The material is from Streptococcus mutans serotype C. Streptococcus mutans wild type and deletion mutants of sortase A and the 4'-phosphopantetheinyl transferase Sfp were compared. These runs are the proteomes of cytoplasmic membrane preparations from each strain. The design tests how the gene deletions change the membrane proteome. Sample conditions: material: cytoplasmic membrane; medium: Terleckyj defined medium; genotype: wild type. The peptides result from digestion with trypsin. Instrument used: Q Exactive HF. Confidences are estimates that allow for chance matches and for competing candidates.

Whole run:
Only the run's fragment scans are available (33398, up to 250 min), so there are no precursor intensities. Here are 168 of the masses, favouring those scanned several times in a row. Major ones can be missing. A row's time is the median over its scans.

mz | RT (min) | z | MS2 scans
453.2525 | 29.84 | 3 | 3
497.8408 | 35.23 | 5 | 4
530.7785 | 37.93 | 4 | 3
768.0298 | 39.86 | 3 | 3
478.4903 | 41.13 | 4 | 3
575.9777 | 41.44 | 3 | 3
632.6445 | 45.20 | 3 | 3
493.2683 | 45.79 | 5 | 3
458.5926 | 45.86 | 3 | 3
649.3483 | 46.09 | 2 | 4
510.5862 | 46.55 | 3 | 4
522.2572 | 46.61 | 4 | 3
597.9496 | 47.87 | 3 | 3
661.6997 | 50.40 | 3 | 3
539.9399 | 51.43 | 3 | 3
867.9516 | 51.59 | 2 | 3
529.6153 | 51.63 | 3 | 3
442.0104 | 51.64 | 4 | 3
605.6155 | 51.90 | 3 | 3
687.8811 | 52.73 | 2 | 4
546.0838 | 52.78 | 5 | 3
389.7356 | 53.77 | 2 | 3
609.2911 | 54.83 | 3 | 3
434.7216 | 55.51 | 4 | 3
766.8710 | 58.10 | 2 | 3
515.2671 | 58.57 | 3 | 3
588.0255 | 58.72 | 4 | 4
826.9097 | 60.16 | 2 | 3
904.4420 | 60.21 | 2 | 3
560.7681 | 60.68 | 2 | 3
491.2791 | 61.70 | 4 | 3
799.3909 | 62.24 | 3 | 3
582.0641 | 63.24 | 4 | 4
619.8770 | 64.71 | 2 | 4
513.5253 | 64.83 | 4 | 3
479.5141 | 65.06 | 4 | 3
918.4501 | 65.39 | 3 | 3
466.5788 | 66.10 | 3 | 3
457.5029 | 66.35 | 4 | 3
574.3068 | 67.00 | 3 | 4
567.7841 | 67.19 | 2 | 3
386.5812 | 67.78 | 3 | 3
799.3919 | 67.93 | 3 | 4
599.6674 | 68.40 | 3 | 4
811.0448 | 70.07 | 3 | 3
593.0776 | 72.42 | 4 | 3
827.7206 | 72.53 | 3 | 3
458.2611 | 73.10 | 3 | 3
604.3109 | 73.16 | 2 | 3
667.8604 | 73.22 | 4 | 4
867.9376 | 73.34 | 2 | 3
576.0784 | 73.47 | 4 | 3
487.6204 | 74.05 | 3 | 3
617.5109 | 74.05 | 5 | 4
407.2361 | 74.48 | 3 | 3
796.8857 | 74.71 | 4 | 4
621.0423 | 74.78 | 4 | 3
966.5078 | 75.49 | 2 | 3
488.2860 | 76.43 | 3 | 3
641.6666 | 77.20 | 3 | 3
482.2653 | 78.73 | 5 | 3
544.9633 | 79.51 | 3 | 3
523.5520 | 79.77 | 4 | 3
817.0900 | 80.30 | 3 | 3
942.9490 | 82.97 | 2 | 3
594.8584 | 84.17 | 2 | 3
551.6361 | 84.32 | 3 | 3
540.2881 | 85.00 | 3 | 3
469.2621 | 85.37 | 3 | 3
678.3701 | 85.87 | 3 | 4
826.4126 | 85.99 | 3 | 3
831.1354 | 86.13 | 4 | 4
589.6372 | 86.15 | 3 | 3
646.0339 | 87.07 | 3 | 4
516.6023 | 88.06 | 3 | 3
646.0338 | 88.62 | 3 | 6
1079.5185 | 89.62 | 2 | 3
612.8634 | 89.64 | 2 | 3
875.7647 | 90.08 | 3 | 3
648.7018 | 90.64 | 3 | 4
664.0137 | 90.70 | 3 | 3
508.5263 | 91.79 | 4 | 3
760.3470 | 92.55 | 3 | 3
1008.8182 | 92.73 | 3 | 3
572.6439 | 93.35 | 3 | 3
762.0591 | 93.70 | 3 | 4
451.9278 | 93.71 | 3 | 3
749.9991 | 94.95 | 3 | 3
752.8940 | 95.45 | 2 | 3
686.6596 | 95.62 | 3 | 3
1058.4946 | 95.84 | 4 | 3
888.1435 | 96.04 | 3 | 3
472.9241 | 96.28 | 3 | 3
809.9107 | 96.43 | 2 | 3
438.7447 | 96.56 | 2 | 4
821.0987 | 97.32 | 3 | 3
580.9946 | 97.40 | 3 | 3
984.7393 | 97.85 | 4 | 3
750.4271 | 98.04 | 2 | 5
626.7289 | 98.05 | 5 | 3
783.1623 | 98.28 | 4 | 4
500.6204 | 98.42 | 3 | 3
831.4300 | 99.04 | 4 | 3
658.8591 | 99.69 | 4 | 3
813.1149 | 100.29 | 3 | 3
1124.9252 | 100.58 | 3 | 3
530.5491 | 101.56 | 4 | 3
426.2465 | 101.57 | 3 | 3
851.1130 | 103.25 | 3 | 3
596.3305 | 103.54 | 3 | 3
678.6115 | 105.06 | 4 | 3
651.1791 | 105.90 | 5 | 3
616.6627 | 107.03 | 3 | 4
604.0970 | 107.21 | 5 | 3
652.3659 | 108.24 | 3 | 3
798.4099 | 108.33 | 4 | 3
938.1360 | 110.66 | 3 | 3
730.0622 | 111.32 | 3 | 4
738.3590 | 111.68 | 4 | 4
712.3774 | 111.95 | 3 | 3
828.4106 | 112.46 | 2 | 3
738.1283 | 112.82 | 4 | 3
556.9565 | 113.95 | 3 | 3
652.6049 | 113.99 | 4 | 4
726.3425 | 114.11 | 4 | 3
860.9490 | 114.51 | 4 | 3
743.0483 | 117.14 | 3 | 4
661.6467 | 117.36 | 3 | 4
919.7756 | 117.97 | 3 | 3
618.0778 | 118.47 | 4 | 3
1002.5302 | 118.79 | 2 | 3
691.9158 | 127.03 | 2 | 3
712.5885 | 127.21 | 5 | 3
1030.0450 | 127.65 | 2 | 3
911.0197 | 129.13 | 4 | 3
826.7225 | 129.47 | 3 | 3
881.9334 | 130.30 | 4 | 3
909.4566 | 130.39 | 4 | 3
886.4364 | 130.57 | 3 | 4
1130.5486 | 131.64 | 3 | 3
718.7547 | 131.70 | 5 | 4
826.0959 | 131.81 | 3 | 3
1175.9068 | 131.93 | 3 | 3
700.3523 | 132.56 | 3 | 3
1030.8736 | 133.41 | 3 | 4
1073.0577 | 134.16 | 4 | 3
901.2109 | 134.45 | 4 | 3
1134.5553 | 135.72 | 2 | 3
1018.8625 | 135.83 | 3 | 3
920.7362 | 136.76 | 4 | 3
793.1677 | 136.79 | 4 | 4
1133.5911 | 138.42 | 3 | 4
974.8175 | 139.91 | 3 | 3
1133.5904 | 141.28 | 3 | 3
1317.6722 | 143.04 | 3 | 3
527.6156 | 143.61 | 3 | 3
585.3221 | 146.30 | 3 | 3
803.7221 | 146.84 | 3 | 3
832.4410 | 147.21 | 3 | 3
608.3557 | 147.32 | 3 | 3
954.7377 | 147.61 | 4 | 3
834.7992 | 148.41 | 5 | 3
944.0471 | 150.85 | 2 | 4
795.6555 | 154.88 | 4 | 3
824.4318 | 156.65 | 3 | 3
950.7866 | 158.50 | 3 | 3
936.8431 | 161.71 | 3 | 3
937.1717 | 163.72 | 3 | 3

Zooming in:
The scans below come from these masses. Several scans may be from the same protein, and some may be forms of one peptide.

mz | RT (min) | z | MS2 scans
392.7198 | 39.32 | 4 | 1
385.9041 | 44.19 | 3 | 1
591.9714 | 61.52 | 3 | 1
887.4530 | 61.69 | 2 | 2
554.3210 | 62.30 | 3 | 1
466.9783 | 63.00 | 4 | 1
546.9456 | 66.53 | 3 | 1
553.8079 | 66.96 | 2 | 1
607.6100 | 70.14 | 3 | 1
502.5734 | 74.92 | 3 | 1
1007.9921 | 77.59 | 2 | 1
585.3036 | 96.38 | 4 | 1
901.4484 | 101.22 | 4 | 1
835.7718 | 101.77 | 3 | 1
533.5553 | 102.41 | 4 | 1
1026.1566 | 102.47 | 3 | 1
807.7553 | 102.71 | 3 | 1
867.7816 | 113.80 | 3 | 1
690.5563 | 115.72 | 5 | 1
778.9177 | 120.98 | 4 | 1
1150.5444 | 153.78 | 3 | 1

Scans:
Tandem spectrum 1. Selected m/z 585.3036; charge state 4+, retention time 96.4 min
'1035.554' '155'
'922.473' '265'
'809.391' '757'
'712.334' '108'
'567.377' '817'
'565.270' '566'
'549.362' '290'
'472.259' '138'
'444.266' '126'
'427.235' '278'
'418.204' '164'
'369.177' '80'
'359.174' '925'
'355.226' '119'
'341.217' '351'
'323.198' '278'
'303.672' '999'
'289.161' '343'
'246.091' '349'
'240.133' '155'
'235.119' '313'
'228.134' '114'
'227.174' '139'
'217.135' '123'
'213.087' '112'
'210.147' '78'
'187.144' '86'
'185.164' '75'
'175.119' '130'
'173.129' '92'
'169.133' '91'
Matched peaks: {"y6": 809.39, "y4": 565.27, "y2": 289.16, "y7": 922.47, "y3": 418.20, "b2-H2O": 240.13, "y8": 1035.55, "y1": 175.12, "y5": 712.33, "b3-H2O": 369.18}
Proposed sequence: EKEFFTVTSPHLIPFFENR [fairly confident]
Protein: HD/PDEase domain-containing protein (SMU_719c, Q8DV05)

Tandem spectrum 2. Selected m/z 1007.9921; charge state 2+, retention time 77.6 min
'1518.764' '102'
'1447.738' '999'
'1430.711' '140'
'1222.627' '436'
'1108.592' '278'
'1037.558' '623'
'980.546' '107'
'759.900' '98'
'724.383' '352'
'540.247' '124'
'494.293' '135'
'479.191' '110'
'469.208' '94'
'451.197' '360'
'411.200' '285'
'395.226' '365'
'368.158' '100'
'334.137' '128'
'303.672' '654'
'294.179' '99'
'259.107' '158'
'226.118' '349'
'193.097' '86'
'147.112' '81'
Matched peaks: {"y15": 1447.74, "y11": 1037.56, "y13": 1222.63, "y3": 395.23, "y15++": 724.38, "internal-PQ": 226.12, "y12": 1108.59, "b2-H2O": 259.11, "y15-NH3": 1430.71, "y4": 494.29, "b3": 334.14, "b4-H2O": 479.19, "y10": 980.55, "y16": 1518.76, "internal-FGY": 368.16, "y2": 294.18, "y16++": 759.90, "y1": 147.11}
Proposed sequence: EFGYAPQNAGGSGATIVTFK [confident]
Protein: Endonuclease MutS2 (mutS2, Q8DSD1)

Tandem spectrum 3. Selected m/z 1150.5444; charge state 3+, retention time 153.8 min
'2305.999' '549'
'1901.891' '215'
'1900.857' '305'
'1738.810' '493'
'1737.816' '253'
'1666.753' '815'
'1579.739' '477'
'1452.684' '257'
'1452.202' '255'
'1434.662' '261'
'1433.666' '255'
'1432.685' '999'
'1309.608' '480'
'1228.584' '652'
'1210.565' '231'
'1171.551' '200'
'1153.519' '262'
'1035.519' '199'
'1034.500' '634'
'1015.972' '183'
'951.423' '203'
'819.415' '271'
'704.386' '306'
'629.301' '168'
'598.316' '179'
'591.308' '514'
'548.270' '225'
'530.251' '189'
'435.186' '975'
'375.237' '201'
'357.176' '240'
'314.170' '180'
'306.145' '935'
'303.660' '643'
Matched peaks: {"y13": 1432.69, "b4": 435.19, "b3": 306.15, "y15": 1666.75, "y11": 1228.58, "y9": 1034.50, "y5": 591.31, "y16 13C": 1738.81, "y14": 1579.74, "y6": 704.39, "y17": 1900.86, "y7": 819.42, "y16": 1737.82, "internal-QDI": 357.18, "y11-H2O": 1210.57, "b5": 548.27, "y3": 375.24, "y10": 1171.55, "b5-H2O": 530.25, "internal-AEI": 314.17}
Proposed sequence: SFAEIADVAQIFQEYASFGFGHSQDISESLR [confident]
Protein: Endonuclease MutS2 (mutS2, Q8DSD1)

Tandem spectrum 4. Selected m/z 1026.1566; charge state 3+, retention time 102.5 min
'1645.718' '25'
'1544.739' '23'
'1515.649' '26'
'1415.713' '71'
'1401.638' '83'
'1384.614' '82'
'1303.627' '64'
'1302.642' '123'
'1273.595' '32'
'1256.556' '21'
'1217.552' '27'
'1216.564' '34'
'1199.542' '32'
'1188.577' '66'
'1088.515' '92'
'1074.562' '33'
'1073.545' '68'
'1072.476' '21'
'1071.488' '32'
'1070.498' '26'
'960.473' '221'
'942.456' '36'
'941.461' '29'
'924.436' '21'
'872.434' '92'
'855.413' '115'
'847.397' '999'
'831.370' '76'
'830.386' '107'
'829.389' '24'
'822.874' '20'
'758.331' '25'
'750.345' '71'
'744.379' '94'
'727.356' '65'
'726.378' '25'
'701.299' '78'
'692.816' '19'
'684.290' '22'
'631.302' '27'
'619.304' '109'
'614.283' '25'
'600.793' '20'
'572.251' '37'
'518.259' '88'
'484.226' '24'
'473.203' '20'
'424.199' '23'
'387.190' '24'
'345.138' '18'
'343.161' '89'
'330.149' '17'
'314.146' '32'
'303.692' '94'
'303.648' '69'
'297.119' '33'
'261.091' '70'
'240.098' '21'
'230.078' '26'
Matched peaks: {"y7": 847.40, "y8": 960.47, "y11": 1302.64, "b7-NH3": 855.41, "y5": 619.30, "y7-NH3": 830.39, "b6": 744.38, "b7": 872.43, "b9": 1088.52, "internal-LND": 343.16, "y4": 518.26, "b12": 1401.64, "b12-NH3": 1384.61, "b14++": 831.37, "y6": 750.35, "y12": 1415.71, "internal-ME": 261.09, "y9": 1073.55, "y10": 1188.58, "b6-NH3": 727.36, "internal-PMTNQ": 572.25, "b8-NH3": 942.46, "b10": 1216.56, "b10-NH3": 1199.54, "internal-QGQ": 314.15, "b9-NH3": 1071.49, "b11": 1273.60, "b8-H2O": 941.46, "b5": 631.30, "b13-NH3": 1515.65, "internal-ND": 230.08, "b9-H2O": 1070.50, "b5-NH3": 614.28, "b6-H2O": 726.38, "b13-NH3++": 758.33, "b4": 484.23, "y3-NH3": 387.19, "y7-H2O": 829.39, "y13": 1544.74, "y7++": 424.20, "b11-NH3": 1256.56, "b14-NH3++": 822.87, "b12-NH3++": 692.82, "internal-QSE": 345.14, "b3-NH3": 330.15}
Proposed sequence: QFAHFLQSEQGQMELNDLLPMTNQEK [confident]
Protein: a variant or close relative of Endonuclease MutS2 (mutS2, Q8DSD1)

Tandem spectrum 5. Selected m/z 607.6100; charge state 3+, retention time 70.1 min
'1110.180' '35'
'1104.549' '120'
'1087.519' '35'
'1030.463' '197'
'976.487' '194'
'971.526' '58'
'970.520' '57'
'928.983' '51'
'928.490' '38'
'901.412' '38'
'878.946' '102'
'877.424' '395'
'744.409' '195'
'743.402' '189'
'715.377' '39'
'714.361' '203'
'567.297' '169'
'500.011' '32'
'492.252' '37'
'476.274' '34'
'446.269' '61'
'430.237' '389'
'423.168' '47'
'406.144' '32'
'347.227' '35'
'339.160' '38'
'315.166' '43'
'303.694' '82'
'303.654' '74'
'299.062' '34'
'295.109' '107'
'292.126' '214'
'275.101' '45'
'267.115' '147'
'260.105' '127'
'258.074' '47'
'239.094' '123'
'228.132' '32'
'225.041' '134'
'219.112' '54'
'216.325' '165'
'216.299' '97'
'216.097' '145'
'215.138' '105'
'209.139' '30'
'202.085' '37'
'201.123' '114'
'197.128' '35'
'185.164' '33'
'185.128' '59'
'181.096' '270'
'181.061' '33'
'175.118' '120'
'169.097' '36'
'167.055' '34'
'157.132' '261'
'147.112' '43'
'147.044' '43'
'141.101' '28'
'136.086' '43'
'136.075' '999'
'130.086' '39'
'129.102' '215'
Matched peaks: {"imm(Y)": 136.08, "y7": 877.42, "y4": 430.24, "b2": 292.13, "y6": 714.36, "y8": 976.49, "y5": 567.30, "internal-MY-CO": 267.12, "internal-QM": 260.11, "y9": 1104.55, "y1": 175.12, "internal-MY": 295.11, "b3": 423.17, "b2-NH3": 275.10, "internal-PA": 169.10, "y9-NH3": 1087.52, "b3-NH3": 406.14, "internal-QV": 228.13, "internal-PA-CO": 141.10}
Proposed sequence: YQMYMQVYFHPASR [fairly confident]
Protein: HD/PDEase domain-containing protein (SMU_719c, Q8DV05)

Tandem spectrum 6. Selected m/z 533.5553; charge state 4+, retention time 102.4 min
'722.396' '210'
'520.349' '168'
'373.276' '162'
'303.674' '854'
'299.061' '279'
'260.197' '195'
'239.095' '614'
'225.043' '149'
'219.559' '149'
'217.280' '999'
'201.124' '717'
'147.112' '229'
Matched peaks: {"y1": 147.11, "y6": 722.40, "y2": 260.20, "y4": 520.35, "y3": 373.28}
Proposed sequence: LKAQEIVDKALAESDFILK [fairly confident]
Protein: Endonuclease MutS2 (mutS2, Q8DSD1)

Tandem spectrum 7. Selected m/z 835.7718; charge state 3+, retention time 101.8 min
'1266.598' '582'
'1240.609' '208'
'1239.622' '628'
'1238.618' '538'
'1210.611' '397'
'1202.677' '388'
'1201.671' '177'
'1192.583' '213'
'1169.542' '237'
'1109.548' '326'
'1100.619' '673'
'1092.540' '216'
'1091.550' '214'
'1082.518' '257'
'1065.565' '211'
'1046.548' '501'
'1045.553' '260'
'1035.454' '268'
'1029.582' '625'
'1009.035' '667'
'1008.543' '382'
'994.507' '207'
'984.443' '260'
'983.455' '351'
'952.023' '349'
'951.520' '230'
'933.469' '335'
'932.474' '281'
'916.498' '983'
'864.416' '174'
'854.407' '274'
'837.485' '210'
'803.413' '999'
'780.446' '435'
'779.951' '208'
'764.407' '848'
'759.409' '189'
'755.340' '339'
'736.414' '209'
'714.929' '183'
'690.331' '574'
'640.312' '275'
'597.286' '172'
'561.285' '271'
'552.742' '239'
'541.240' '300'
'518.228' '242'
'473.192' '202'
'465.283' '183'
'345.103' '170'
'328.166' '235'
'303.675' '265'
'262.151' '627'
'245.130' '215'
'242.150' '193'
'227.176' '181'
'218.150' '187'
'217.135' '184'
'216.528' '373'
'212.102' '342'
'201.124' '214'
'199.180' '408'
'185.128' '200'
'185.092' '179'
Matched peaks: {"y7": 803.41, "y8": 916.50, "y10": 1100.62, "y9": 1029.58, "y6": 690.33, "y5": 561.29, "y2-NH3": 201.12, "y2": 218.15}
Proposed sequence: GLPNPHSSESAQSLALILEDDLAK [fairly confident]
Protein: Alpha-galactosidase (aga, P27756)
Probably mixed in: LRPSYFPFTEPSVEVDVSC(cam)FK (3+, m/z 835.41): y4 541.24, y5 640.31, y6 755.34, b6 764.41, y7 854.41, y8 983.46, y9 1082.52, y10 1169.54, b10 1238.62, y11 1266.60

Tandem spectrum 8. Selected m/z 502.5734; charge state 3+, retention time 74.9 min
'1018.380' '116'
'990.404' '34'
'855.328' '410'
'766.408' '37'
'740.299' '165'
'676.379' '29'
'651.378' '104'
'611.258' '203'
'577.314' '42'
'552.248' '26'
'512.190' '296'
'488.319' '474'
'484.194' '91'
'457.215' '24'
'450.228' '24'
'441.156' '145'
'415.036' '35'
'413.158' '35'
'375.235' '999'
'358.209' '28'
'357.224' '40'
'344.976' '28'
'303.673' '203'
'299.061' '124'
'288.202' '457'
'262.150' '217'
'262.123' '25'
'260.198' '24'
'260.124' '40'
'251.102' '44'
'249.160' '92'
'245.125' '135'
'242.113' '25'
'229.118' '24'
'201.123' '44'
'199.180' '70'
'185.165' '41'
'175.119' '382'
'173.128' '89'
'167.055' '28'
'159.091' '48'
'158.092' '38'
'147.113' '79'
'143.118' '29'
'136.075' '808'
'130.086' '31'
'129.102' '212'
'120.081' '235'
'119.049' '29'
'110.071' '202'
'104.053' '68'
Matched peaks: {"y3": 375.24, "imm(Y)": 136.08, "y4": 488.32, "b8": 855.33, "y1": 175.12, "b5": 512.19, "y2": 262.15, "b6": 611.26, "imm(H)": 110.07, "b7": 740.30, "b4": 441.16, "y2-NH3": 245.13, "b9": 1018.38, "y5": 651.38, "a5": 484.19, "internal-IS-CO": 173.13, "imm(M)": 104.05, "internal-IS": 201.12, "y3-H2O": 357.22, "y1-NH3": 158.09, "y6": 766.41, "a4": 413.16, "y3-NH3": 358.21, "internal-VE": 229.12}
Proposed sequence: DGMHAVEDYIISR [confident]
Protein: HD/PDEase domain-containing protein (SMU_719c, Q8DV05)

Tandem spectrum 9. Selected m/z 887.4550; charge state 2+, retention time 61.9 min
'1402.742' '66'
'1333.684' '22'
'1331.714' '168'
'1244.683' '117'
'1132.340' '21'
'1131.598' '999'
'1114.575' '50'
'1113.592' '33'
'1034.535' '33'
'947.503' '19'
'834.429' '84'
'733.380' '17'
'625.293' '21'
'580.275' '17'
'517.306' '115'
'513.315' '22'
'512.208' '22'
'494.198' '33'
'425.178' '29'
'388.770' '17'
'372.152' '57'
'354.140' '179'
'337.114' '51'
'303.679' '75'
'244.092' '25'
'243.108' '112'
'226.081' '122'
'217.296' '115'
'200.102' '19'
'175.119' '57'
Matched peaks: {"y10": 1131.60, "b3-H2O": 354.14, "y12": 1331.71, "b2-H2O": 226.08, "y11": 1244.68, "y4": 517.31, "internal-NQ": 243.11, "y7": 834.43, "y13": 1402.74, "b3": 372.15, "y1": 175.12, "y10-NH3": 1114.58, "y10-H2O": 1113.59, "y9": 1034.54, "b4-H2O": 425.18, "b2": 244.09, "b5-H2O": 512.21, "b6-H2O": 625.29, "y8": 947.50, "internal-QA": 200.10, "y6": 733.38}
Proposed sequence: ENQASLPSLTTDQTIR [confident]
Protein: Endonuclease MutS2 (mutS2, Q8DSD1)

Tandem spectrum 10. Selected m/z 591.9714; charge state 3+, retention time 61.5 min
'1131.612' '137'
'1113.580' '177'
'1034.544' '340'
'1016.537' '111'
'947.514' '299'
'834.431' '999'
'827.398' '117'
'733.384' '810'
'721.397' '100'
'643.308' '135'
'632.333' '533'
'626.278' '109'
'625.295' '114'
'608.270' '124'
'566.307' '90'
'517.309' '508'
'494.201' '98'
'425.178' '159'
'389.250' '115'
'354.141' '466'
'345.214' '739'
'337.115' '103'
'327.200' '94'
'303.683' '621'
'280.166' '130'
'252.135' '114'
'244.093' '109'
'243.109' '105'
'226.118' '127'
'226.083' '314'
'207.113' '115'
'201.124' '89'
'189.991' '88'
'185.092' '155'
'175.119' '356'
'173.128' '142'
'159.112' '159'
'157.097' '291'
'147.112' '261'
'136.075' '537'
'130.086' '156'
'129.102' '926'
Same neutral mass as scan 9, at another charge and at about the same time. The peaks in common include scan 9's b2, y1, y4, y6, y7, y8, y9 and y10.
Matched peaks: {"y7": 834.43, "y6": 733.38, "y5": 632.33, "y4": 517.31, "b3-H2O": 354.14, "y1": 175.12, "y9": 1034.54, "b2-H2O": 226.08, "y8": 947.51, "internal-PS-CO": 157.10, "y10-H2O": 1113.58, "b4-H2O": 425.18, "internal-PS": 185.09, "internal-SL-CO": 173.13, "y10": 1131.61, "b6": 643.31, "b8": 827.40, "y3": 389.25, "b6-H2O": 625.30, "y9-H2O": 1016.54, "b2": 244.09, "b6-NH3": 626.28, "internal-NQ": 243.11, "y10++": 566.31, "internal-SL": 201.12}
Proposed sequence: ENQASLPSLTTDQTIR [confident]
Protein: Endonuclease MutS2 (mutS2, Q8DSD1)

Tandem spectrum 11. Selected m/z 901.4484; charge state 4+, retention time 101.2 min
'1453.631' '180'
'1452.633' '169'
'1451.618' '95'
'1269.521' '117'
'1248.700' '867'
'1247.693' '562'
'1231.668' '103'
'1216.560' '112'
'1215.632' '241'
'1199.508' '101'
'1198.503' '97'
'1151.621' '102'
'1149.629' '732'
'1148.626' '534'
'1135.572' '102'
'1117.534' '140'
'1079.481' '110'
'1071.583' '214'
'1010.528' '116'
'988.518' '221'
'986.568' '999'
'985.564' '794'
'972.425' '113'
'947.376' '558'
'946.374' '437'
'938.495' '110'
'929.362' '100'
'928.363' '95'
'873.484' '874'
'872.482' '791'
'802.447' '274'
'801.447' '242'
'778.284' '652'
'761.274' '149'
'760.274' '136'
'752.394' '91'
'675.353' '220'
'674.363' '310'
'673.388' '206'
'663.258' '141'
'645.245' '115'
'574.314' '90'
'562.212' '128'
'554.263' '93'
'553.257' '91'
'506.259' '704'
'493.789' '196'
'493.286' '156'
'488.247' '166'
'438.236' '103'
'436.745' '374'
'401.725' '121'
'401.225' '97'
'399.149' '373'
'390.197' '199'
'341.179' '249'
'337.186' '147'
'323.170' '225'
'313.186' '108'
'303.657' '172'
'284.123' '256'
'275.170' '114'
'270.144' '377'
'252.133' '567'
Matched peaks: none
Proposed sequence: unassigned

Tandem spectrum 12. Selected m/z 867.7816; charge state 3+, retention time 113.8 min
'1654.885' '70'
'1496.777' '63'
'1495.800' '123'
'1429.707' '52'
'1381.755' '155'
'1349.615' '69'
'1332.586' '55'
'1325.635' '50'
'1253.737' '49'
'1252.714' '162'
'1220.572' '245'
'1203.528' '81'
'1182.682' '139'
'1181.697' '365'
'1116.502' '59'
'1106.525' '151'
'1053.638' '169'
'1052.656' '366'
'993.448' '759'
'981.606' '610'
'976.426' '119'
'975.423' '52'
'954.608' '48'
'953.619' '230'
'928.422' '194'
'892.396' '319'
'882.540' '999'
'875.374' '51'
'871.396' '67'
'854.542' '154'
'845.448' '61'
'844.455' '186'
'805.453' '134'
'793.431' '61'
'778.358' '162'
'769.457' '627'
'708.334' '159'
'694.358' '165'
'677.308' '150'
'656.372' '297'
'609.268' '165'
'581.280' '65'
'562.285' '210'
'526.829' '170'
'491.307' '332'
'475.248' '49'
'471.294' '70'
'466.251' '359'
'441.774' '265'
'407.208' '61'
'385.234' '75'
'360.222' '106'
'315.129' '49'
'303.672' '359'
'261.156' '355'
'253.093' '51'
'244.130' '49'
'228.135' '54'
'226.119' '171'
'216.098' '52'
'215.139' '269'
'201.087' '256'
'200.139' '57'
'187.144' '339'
Matched peaks: {"b8": 882.54, "y9": 993.45, "b7": 769.46, "b9": 981.61, "b10": 1052.66, "b11": 1181.70, "y2": 261.16, "internal-LT-CO": 187.14, "b9++": 491.31, "y8": 892.40, "b6": 656.37, "internal-LT": 215.14, "b8++": 441.77, "internal-AE": 201.09, "y11": 1220.57, "a9": 953.62, "y5": 562.29, "b10++": 526.83, "y7": 778.36, "b12": 1252.71, "b13": 1381.76, "a8": 854.54, "y10": 1106.53, "y6": 677.31, "b14": 1495.80, "y9-NH3": 976.43, "y3": 360.22, "y11-NH3": 1203.53, "b7++": 385.23, "y12": 1349.62, "internal-NL-CO": 200.14, "y12-NH3": 1332.59, "internal-NL": 228.14, "internal-TN": 216.10, "y9-H2O": 975.42, "y8-NH3": 875.37, "y2-NH3": 244.13, "y4": 475.25, "internal-AEN": 315.13}
Proposed sequence: RLGLSEIIVAEAENLTNTDSDVNK [confident]
Protein: Endonuclease MutS2 (mutS2, Q8DSD1)

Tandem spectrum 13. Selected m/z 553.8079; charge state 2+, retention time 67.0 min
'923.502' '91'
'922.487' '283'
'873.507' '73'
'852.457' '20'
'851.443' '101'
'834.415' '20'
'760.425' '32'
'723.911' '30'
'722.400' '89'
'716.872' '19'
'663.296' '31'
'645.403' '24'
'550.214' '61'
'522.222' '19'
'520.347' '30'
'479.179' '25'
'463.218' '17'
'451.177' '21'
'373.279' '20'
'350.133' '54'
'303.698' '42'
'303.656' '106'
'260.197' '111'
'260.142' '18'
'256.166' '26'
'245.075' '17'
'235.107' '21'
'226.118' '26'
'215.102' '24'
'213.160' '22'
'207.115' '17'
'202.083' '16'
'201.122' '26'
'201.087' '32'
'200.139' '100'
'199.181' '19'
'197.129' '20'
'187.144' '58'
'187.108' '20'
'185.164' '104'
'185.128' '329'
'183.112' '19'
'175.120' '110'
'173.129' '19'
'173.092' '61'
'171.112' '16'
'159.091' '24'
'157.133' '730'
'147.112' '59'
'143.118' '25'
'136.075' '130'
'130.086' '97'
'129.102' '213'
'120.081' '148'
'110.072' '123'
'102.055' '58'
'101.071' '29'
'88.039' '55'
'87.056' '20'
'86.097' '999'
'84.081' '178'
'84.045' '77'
Relative to scan 6, this peptide measures about 1024.59 Da lighter. Shared peaks include that scan's y1, y2, y3, y4 and y6.
Matched peaks: {"imm(L/I)": 86.10, "a2": 157.13, "b2": 185.13, "y8": 922.49, "y1-H2O": 129.10, "imm(K-NH3)": 84.08, "imm(F)": 120.08, "y2": 260.20, "y7": 851.44, "y1-NH3": 130.09, "y6": 722.40, "imm(E-H2O)": 84.05, "internal-AE-CO": 173.09, "y1": 147.11, "imm(E)": 102.06, "imm(D)": 88.04, "internal-SDF": 350.13, "internal-AE": 201.09, "y4": 520.35, "b3": 256.17, "internal-ESDF": 479.18, "y3": 373.28, "y7-NH3": 834.42, "internal-SDFI": 463.22}
Proposed sequence: ALAESDFILK [confident]
Protein: Endonuclease MutS2 (mutS2, Q8DSD1)

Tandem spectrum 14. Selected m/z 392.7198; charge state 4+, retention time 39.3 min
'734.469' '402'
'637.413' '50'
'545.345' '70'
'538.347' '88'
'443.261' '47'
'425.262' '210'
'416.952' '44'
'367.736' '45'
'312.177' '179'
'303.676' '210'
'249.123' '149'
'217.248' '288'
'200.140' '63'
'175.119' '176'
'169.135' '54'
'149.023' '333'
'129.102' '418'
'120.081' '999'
Matched peaks: {"imm(F)": 120.08, "y6": 734.47, "y3": 425.26, "y2": 312.18, "y1": 175.12, "a2": 249.12, "y4": 538.35, "y5": 637.41, "y6++": 367.74}
Proposed sequence: FENLSDKPVILHR [confident]
Protein: Alpha-galactosidase (aga, P27756)

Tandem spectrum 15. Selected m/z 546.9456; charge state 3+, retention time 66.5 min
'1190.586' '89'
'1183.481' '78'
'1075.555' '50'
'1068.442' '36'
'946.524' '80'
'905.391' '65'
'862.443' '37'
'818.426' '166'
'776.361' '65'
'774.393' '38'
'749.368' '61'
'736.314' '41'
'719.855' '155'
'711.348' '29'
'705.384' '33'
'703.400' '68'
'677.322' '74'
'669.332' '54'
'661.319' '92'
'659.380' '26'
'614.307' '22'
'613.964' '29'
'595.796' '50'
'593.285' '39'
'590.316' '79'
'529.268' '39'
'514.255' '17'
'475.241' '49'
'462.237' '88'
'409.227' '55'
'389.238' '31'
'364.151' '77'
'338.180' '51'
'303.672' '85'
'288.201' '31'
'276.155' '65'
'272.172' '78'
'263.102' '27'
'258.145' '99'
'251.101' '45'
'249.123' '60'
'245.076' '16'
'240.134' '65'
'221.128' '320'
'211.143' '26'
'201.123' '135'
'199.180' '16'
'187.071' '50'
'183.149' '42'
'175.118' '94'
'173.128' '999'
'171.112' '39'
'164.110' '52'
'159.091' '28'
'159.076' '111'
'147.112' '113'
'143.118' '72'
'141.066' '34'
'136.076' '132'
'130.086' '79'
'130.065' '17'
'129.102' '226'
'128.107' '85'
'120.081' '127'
Matched peaks: {"a2": 173.13, "internal-TF-CO": 221.13, "y1-H2O": 129.10, "y7": 818.43, "y12++": 719.86, "b2": 201.12, "imm(F)": 120.08, "y1": 147.11, "y2-H2O": 258.15, "y10": 1190.59, "y8": 946.52, "y5": 590.32, "y1-NH3": 130.09, "internal-TFD": 364.15, "y6": 703.40, "y2": 276.16, "internal-TF": 249.12, "y11++": 669.33, "y9": 1075.56, "y10++": 595.80, "y3": 389.24, "y12-NH3++": 711.35, "internal-FD": 263.10, "internal-DE": 245.08}
Proposed sequence: SITFDEKDLSNLEK [confident]
Protein: HD/PDEase domain-containing protein (SMU_719c, Q8DV05)
Probably mixed in: DATGIDYEDWHYR (3+, m/z 547.57): y1 175.12, b2 187.07, y2 338.18, y3 475.24, y4 661.32, b7 736.31, y6 905.39, y8 1183.48

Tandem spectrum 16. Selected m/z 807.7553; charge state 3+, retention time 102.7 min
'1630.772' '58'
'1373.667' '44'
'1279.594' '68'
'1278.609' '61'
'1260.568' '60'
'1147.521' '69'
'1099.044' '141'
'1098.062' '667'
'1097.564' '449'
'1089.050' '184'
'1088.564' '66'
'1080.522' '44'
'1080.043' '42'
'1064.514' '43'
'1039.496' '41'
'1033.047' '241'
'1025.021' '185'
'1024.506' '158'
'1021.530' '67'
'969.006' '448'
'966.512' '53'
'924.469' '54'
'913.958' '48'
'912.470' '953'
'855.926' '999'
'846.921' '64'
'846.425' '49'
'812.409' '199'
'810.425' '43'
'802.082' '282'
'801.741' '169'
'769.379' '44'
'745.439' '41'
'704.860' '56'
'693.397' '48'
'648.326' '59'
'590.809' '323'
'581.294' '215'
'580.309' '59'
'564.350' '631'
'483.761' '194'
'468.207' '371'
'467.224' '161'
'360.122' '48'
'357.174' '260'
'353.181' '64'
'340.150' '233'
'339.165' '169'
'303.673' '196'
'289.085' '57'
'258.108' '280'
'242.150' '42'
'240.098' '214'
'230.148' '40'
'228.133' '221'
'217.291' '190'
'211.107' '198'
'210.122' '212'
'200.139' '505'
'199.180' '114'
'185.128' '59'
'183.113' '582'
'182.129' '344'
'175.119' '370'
Matched peaks: {"y14++": 855.93, "y15++": 912.47, "y18++ 13C": 1098.06, "y4": 564.35, "a2": 200.14, "y18++": 1097.56, "y16++": 969.01, "b4-NH3": 468.21, "y1": 175.12, "y9++": 590.81, "prec-NH3+++": 802.08, "internal-EQ": 258.11, "b3": 357.17, "y17++": 1033.05, "b3-NH3": 340.15, "b2": 228.13, "b5-NH3": 581.29, "internal-EQ-H2O": 240.10, "b2-H2O": 210.12, "y13++": 812.41, "b2-NH3": 211.11, "y7++": 483.76, "y18-NH3++": 1089.05, "prec-H2O+++": 801.74, "b3-H2O": 339.17, "b4-H2O": 467.22, "y18-H2O++": 1088.56, "y14-H2O++": 846.92, "y10-NH3": 1278.61, "y10++": 648.33, "b5-H2O": 580.31, "y11++": 704.86, "y7": 966.51, "b6-H2O": 693.40, "y6": 810.43, "y8-NH3": 1064.51, "internal-QL": 242.15}
Proposed sequence: QVEQLISSQIDVDRMDYLLR [confident]
Protein: HD/PDEase domain-containing protein (SMU_719c, Q8DV05)

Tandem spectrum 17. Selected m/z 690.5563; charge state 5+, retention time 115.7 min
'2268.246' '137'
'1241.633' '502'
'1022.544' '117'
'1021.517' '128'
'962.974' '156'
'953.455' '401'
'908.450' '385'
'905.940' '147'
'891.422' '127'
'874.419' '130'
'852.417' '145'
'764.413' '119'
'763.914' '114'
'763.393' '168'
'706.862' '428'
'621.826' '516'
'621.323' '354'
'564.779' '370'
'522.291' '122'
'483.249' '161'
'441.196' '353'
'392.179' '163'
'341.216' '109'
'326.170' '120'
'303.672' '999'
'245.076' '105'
Matched peaks: {"b10++ 13C": 621.83, "b10": 1241.63, "y11++": 706.86, "b16-H2O++": 953.46, "y7": 908.45, "b9++": 564.78, "b10++": 621.32, "internal-PVED": 441.20, "y12++": 763.39, "internal-IYD": 392.18, "b8++": 483.25, "b15++": 905.94, "y8": 1021.52, "y7-NH3": 891.42, "internal-PVE": 326.17, "internal-LIN": 341.22, "internal-ED": 245.08}
Proposed sequence: VFRDPVHNYIPVEDELIYDLINSKEFQR [fairly confident]
Protein: HD/PDEase domain-containing protein (SMU_719c, Q8DV05)

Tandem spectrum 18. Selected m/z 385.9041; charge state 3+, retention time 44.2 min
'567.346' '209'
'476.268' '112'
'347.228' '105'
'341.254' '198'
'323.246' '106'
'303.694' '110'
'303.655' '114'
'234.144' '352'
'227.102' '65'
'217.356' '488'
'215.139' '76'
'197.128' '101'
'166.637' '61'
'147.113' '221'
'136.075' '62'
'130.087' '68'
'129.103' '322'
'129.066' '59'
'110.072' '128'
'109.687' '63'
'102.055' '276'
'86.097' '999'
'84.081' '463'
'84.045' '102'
Matched peaks: {"imm(L/I)": 86.10, "imm(K-NH3)": 84.08, "y2": 234.14, "y1-H2O": 129.10, "imm(E)": 102.06, "y1": 147.11, "b5": 567.35, "b3": 341.25, "y4": 476.27, "b3-H2O": 323.25, "y3": 347.23, "imm(E-H2O)": 84.05, "internal-VP": 197.13, "y1-NH3": 130.09, "internal-PE": 227.10}
Proposed sequence: KLVPEIELSK [confident]
Protein: Endonuclease MutS2 (mutS2, Q8DSD1)

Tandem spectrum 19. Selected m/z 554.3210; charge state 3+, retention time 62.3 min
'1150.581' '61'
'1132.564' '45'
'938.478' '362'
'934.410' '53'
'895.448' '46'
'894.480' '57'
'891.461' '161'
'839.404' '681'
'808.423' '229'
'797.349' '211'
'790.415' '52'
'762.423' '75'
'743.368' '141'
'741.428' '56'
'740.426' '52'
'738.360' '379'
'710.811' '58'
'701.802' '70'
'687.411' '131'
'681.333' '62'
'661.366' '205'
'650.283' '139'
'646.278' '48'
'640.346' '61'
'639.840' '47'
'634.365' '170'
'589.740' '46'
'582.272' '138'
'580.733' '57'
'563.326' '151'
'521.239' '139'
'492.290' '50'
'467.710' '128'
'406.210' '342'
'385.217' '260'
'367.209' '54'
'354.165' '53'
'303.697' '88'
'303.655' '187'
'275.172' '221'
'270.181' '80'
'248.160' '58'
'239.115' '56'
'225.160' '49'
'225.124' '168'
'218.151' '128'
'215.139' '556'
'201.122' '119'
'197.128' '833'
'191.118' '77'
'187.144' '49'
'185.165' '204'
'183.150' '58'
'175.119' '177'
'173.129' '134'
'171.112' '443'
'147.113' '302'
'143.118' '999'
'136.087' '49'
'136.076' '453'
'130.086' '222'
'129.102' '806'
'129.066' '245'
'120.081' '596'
Matched peaks: {"a2": 143.12, "y1-H2O": 129.10, "imm(F)": 120.08, "imm(Y)": 136.08, "b2": 171.11, "y1": 147.11, "y3": 385.22, "y6": 808.42, "y1-NH3": 130.09, "y5": 661.37, "b3": 270.18, "y9": 1150.58, "y10++ 13C": 640.35, "y2": 248.16, "y3-H2O": 367.21, "b7": 740.43, "y6-H2O": 790.42, "y10++": 639.84, "y9-H2O": 1132.56}
Proposed sequence: GIVIKDNLFYIHTK [confident]
Protein: Alpha-galactosidase (aga, P27756)

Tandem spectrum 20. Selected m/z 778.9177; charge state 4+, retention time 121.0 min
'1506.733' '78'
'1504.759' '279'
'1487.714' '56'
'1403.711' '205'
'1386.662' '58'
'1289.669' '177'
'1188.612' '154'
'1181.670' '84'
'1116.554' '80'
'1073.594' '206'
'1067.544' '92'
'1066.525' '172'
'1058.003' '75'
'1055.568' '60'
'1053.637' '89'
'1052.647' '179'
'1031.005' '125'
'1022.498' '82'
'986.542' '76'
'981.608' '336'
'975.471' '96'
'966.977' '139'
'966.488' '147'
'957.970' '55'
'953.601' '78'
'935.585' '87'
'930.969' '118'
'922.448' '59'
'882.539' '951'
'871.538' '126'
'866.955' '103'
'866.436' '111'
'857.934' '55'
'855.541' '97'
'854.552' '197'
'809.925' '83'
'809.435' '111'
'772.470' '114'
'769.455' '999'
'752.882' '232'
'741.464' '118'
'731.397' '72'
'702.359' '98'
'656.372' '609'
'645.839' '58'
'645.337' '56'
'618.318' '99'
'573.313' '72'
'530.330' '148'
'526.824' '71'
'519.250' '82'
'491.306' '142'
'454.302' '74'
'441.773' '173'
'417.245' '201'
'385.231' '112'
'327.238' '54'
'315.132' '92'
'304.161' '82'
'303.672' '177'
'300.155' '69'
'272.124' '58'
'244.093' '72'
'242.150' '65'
Against scan 12, this peptide measures about 511.32 Da heavier. Recurring here: scan 12's b7, b7++, b8, b8++, b9, b9++, b10 and b10++. Shifted by that mass: that scan's y2 to 772.47 (y6 here), y3 to 871.54 (y7 here), y5 to 1073.59 (y9 here), y6 to 1188.61 (y10 here), y7 to 1289.67 (y11 here).
Matched peaks: {"b7": 769.46, "b8": 882.54, "b6": 656.37, "b9": 981.61, "y13": 1504.76, "y13++": 752.88, "y9": 1073.59, "y12": 1403.71, "y3": 417.25, "b10": 1052.65, "y11": 1289.67, "b8++": 441.77, "y19++": 1066.53, "y10": 1188.61, "y4": 530.33, "y17++": 966.49, "b9++": 491.31, "y7": 871.54, "y18++": 1031.01, "a7": 741.46, "y16++": 930.97, "y6": 772.47, "b7++": 385.23, "y12++": 702.36, "internal-AEN": 315.13, "y18-NH3++": 1022.50, "y2": 304.16, "y19-NH3++": 1058.00, "internal-EN": 244.09, "b10++": 526.82, "internal-VAE": 300.16, "y16-NH3++": 922.45, "y11++ 13C": 645.84, "internal-AEA": 272.12, "y11++": 645.34, "y17-NH3++": 957.97, "y15-NH3++": 857.93}
Proposed sequence: RLGLSEIIVAEAENLTNTDSDVNKIIER [confident]
Protein: Endonuclease MutS2 (mutS2, Q8DSD1)

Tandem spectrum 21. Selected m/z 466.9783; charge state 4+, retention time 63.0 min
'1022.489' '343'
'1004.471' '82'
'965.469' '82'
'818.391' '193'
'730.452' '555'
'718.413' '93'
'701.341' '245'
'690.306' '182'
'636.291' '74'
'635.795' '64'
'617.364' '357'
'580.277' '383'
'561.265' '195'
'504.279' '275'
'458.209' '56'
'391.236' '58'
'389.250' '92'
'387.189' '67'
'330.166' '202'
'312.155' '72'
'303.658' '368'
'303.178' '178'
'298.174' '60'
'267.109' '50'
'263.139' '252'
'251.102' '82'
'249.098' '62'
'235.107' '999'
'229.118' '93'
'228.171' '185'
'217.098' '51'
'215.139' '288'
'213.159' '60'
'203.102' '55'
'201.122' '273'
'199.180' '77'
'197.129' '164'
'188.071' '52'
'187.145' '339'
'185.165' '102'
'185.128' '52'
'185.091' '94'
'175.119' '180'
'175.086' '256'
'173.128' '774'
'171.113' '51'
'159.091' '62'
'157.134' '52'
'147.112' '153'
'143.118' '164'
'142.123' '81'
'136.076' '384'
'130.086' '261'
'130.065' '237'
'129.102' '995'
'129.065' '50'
Matched peaks: {"a2": 235.11, "y9++": 580.28, "y8": 1022.49, "y11++": 701.34, "y4": 561.27, "y5": 690.31, "y1": 175.12, "y2": 303.18, "y7": 965.47, "y8-H2O": 1004.47, "y10-NH3++": 636.29, "y9+++": 387.19, "y10-H2O++": 635.80}
Proposed sequence: DFSLIEHGFKEEEQR as its M+1 isotope [confident]
Protein: Phosphomethylpyrimidine kinase (ALKD2, A0A0M3KL00)

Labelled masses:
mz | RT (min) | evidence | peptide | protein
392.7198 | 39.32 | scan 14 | FENLSDKPVILHR | aga
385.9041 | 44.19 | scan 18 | KLVPEIELSK | mutS2
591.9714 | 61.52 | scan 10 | ENQASLPSLTTDQTIR | mutS2
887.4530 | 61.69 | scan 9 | ENQASLPSLTTDQTIR | mutS2
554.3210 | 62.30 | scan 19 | GIVIKDNLFYIHTK | aga
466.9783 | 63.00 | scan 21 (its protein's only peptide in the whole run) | DFSLIEHGFKEEEQR as its M+1 isotope | ALKD2 (rests on one peptide)
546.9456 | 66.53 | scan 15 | SITFDEKDLSNLEK | HD/PDEase domain-containing protein (Q8DV05)
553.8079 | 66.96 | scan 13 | ALAESDFILK | mutS2
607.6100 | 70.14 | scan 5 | YQMYMQVYFHPASR | HD/PDEase domain-containing protein (Q8DV05)
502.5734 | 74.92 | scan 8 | DGMHAVEDYIISR | HD/PDEase domain-containing protein (Q8DV05)
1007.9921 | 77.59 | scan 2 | EFGYAPQNAGGSGATIVTFK | mutS2
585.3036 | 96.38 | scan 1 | EKEFFTVTSPHLIPFFENR | HD/PDEase domain-containing protein (Q8DV05)
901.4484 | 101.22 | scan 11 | unlabelled | -
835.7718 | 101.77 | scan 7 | GLPNPHSSESAQSLALILEDDLAK | aga
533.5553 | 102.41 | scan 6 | LKAQEIVDKALAESDFILK | mutS2
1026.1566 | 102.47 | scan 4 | QFAHFLQSEQGQMELNDLLPMTNQEK | a variant or close relative of mutS2
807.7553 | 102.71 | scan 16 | QVEQLISSQIDVDRMDYLLR | HD/PDEase domain-containing protein (Q8DV05)
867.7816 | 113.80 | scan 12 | RLGLSEIIVAEAENLTNTDSDVNK | mutS2
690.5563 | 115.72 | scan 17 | VFRDPVHNYIPVEDELIYDLINSKEFQR | HD/PDEase domain-containing protein (Q8DV05)
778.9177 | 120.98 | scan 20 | RLGLSEIIVAEAENLTNTDSDVNKIIER | mutS2
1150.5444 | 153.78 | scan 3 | SFAEIADVAQIFQEYASFGFGHSQDISESLR | mutS2

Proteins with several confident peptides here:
- Scans 1, 5, 8, 15, 16 and 17: 6 peptides of HD/PDEase domain-containing protein (SMU_719c, Q8DV05). These scans cover residues 5-32, 155-174, 207-233, 253-271 and 315-328 of its 434 residues.
- Scans 2, 3, 4, 6, 9, 10, 12, 13, 18 and 20: 9 peptides of Endonuclease MutS2 (mutS2, Q8DSD1) or of its close relatives.
- Scans 7, 14 and 19: 3 peptides of Alpha-galactosidase (aga, P27756). These scans cover residues 2-15, 114-137 and 159-171 of its 720 residues.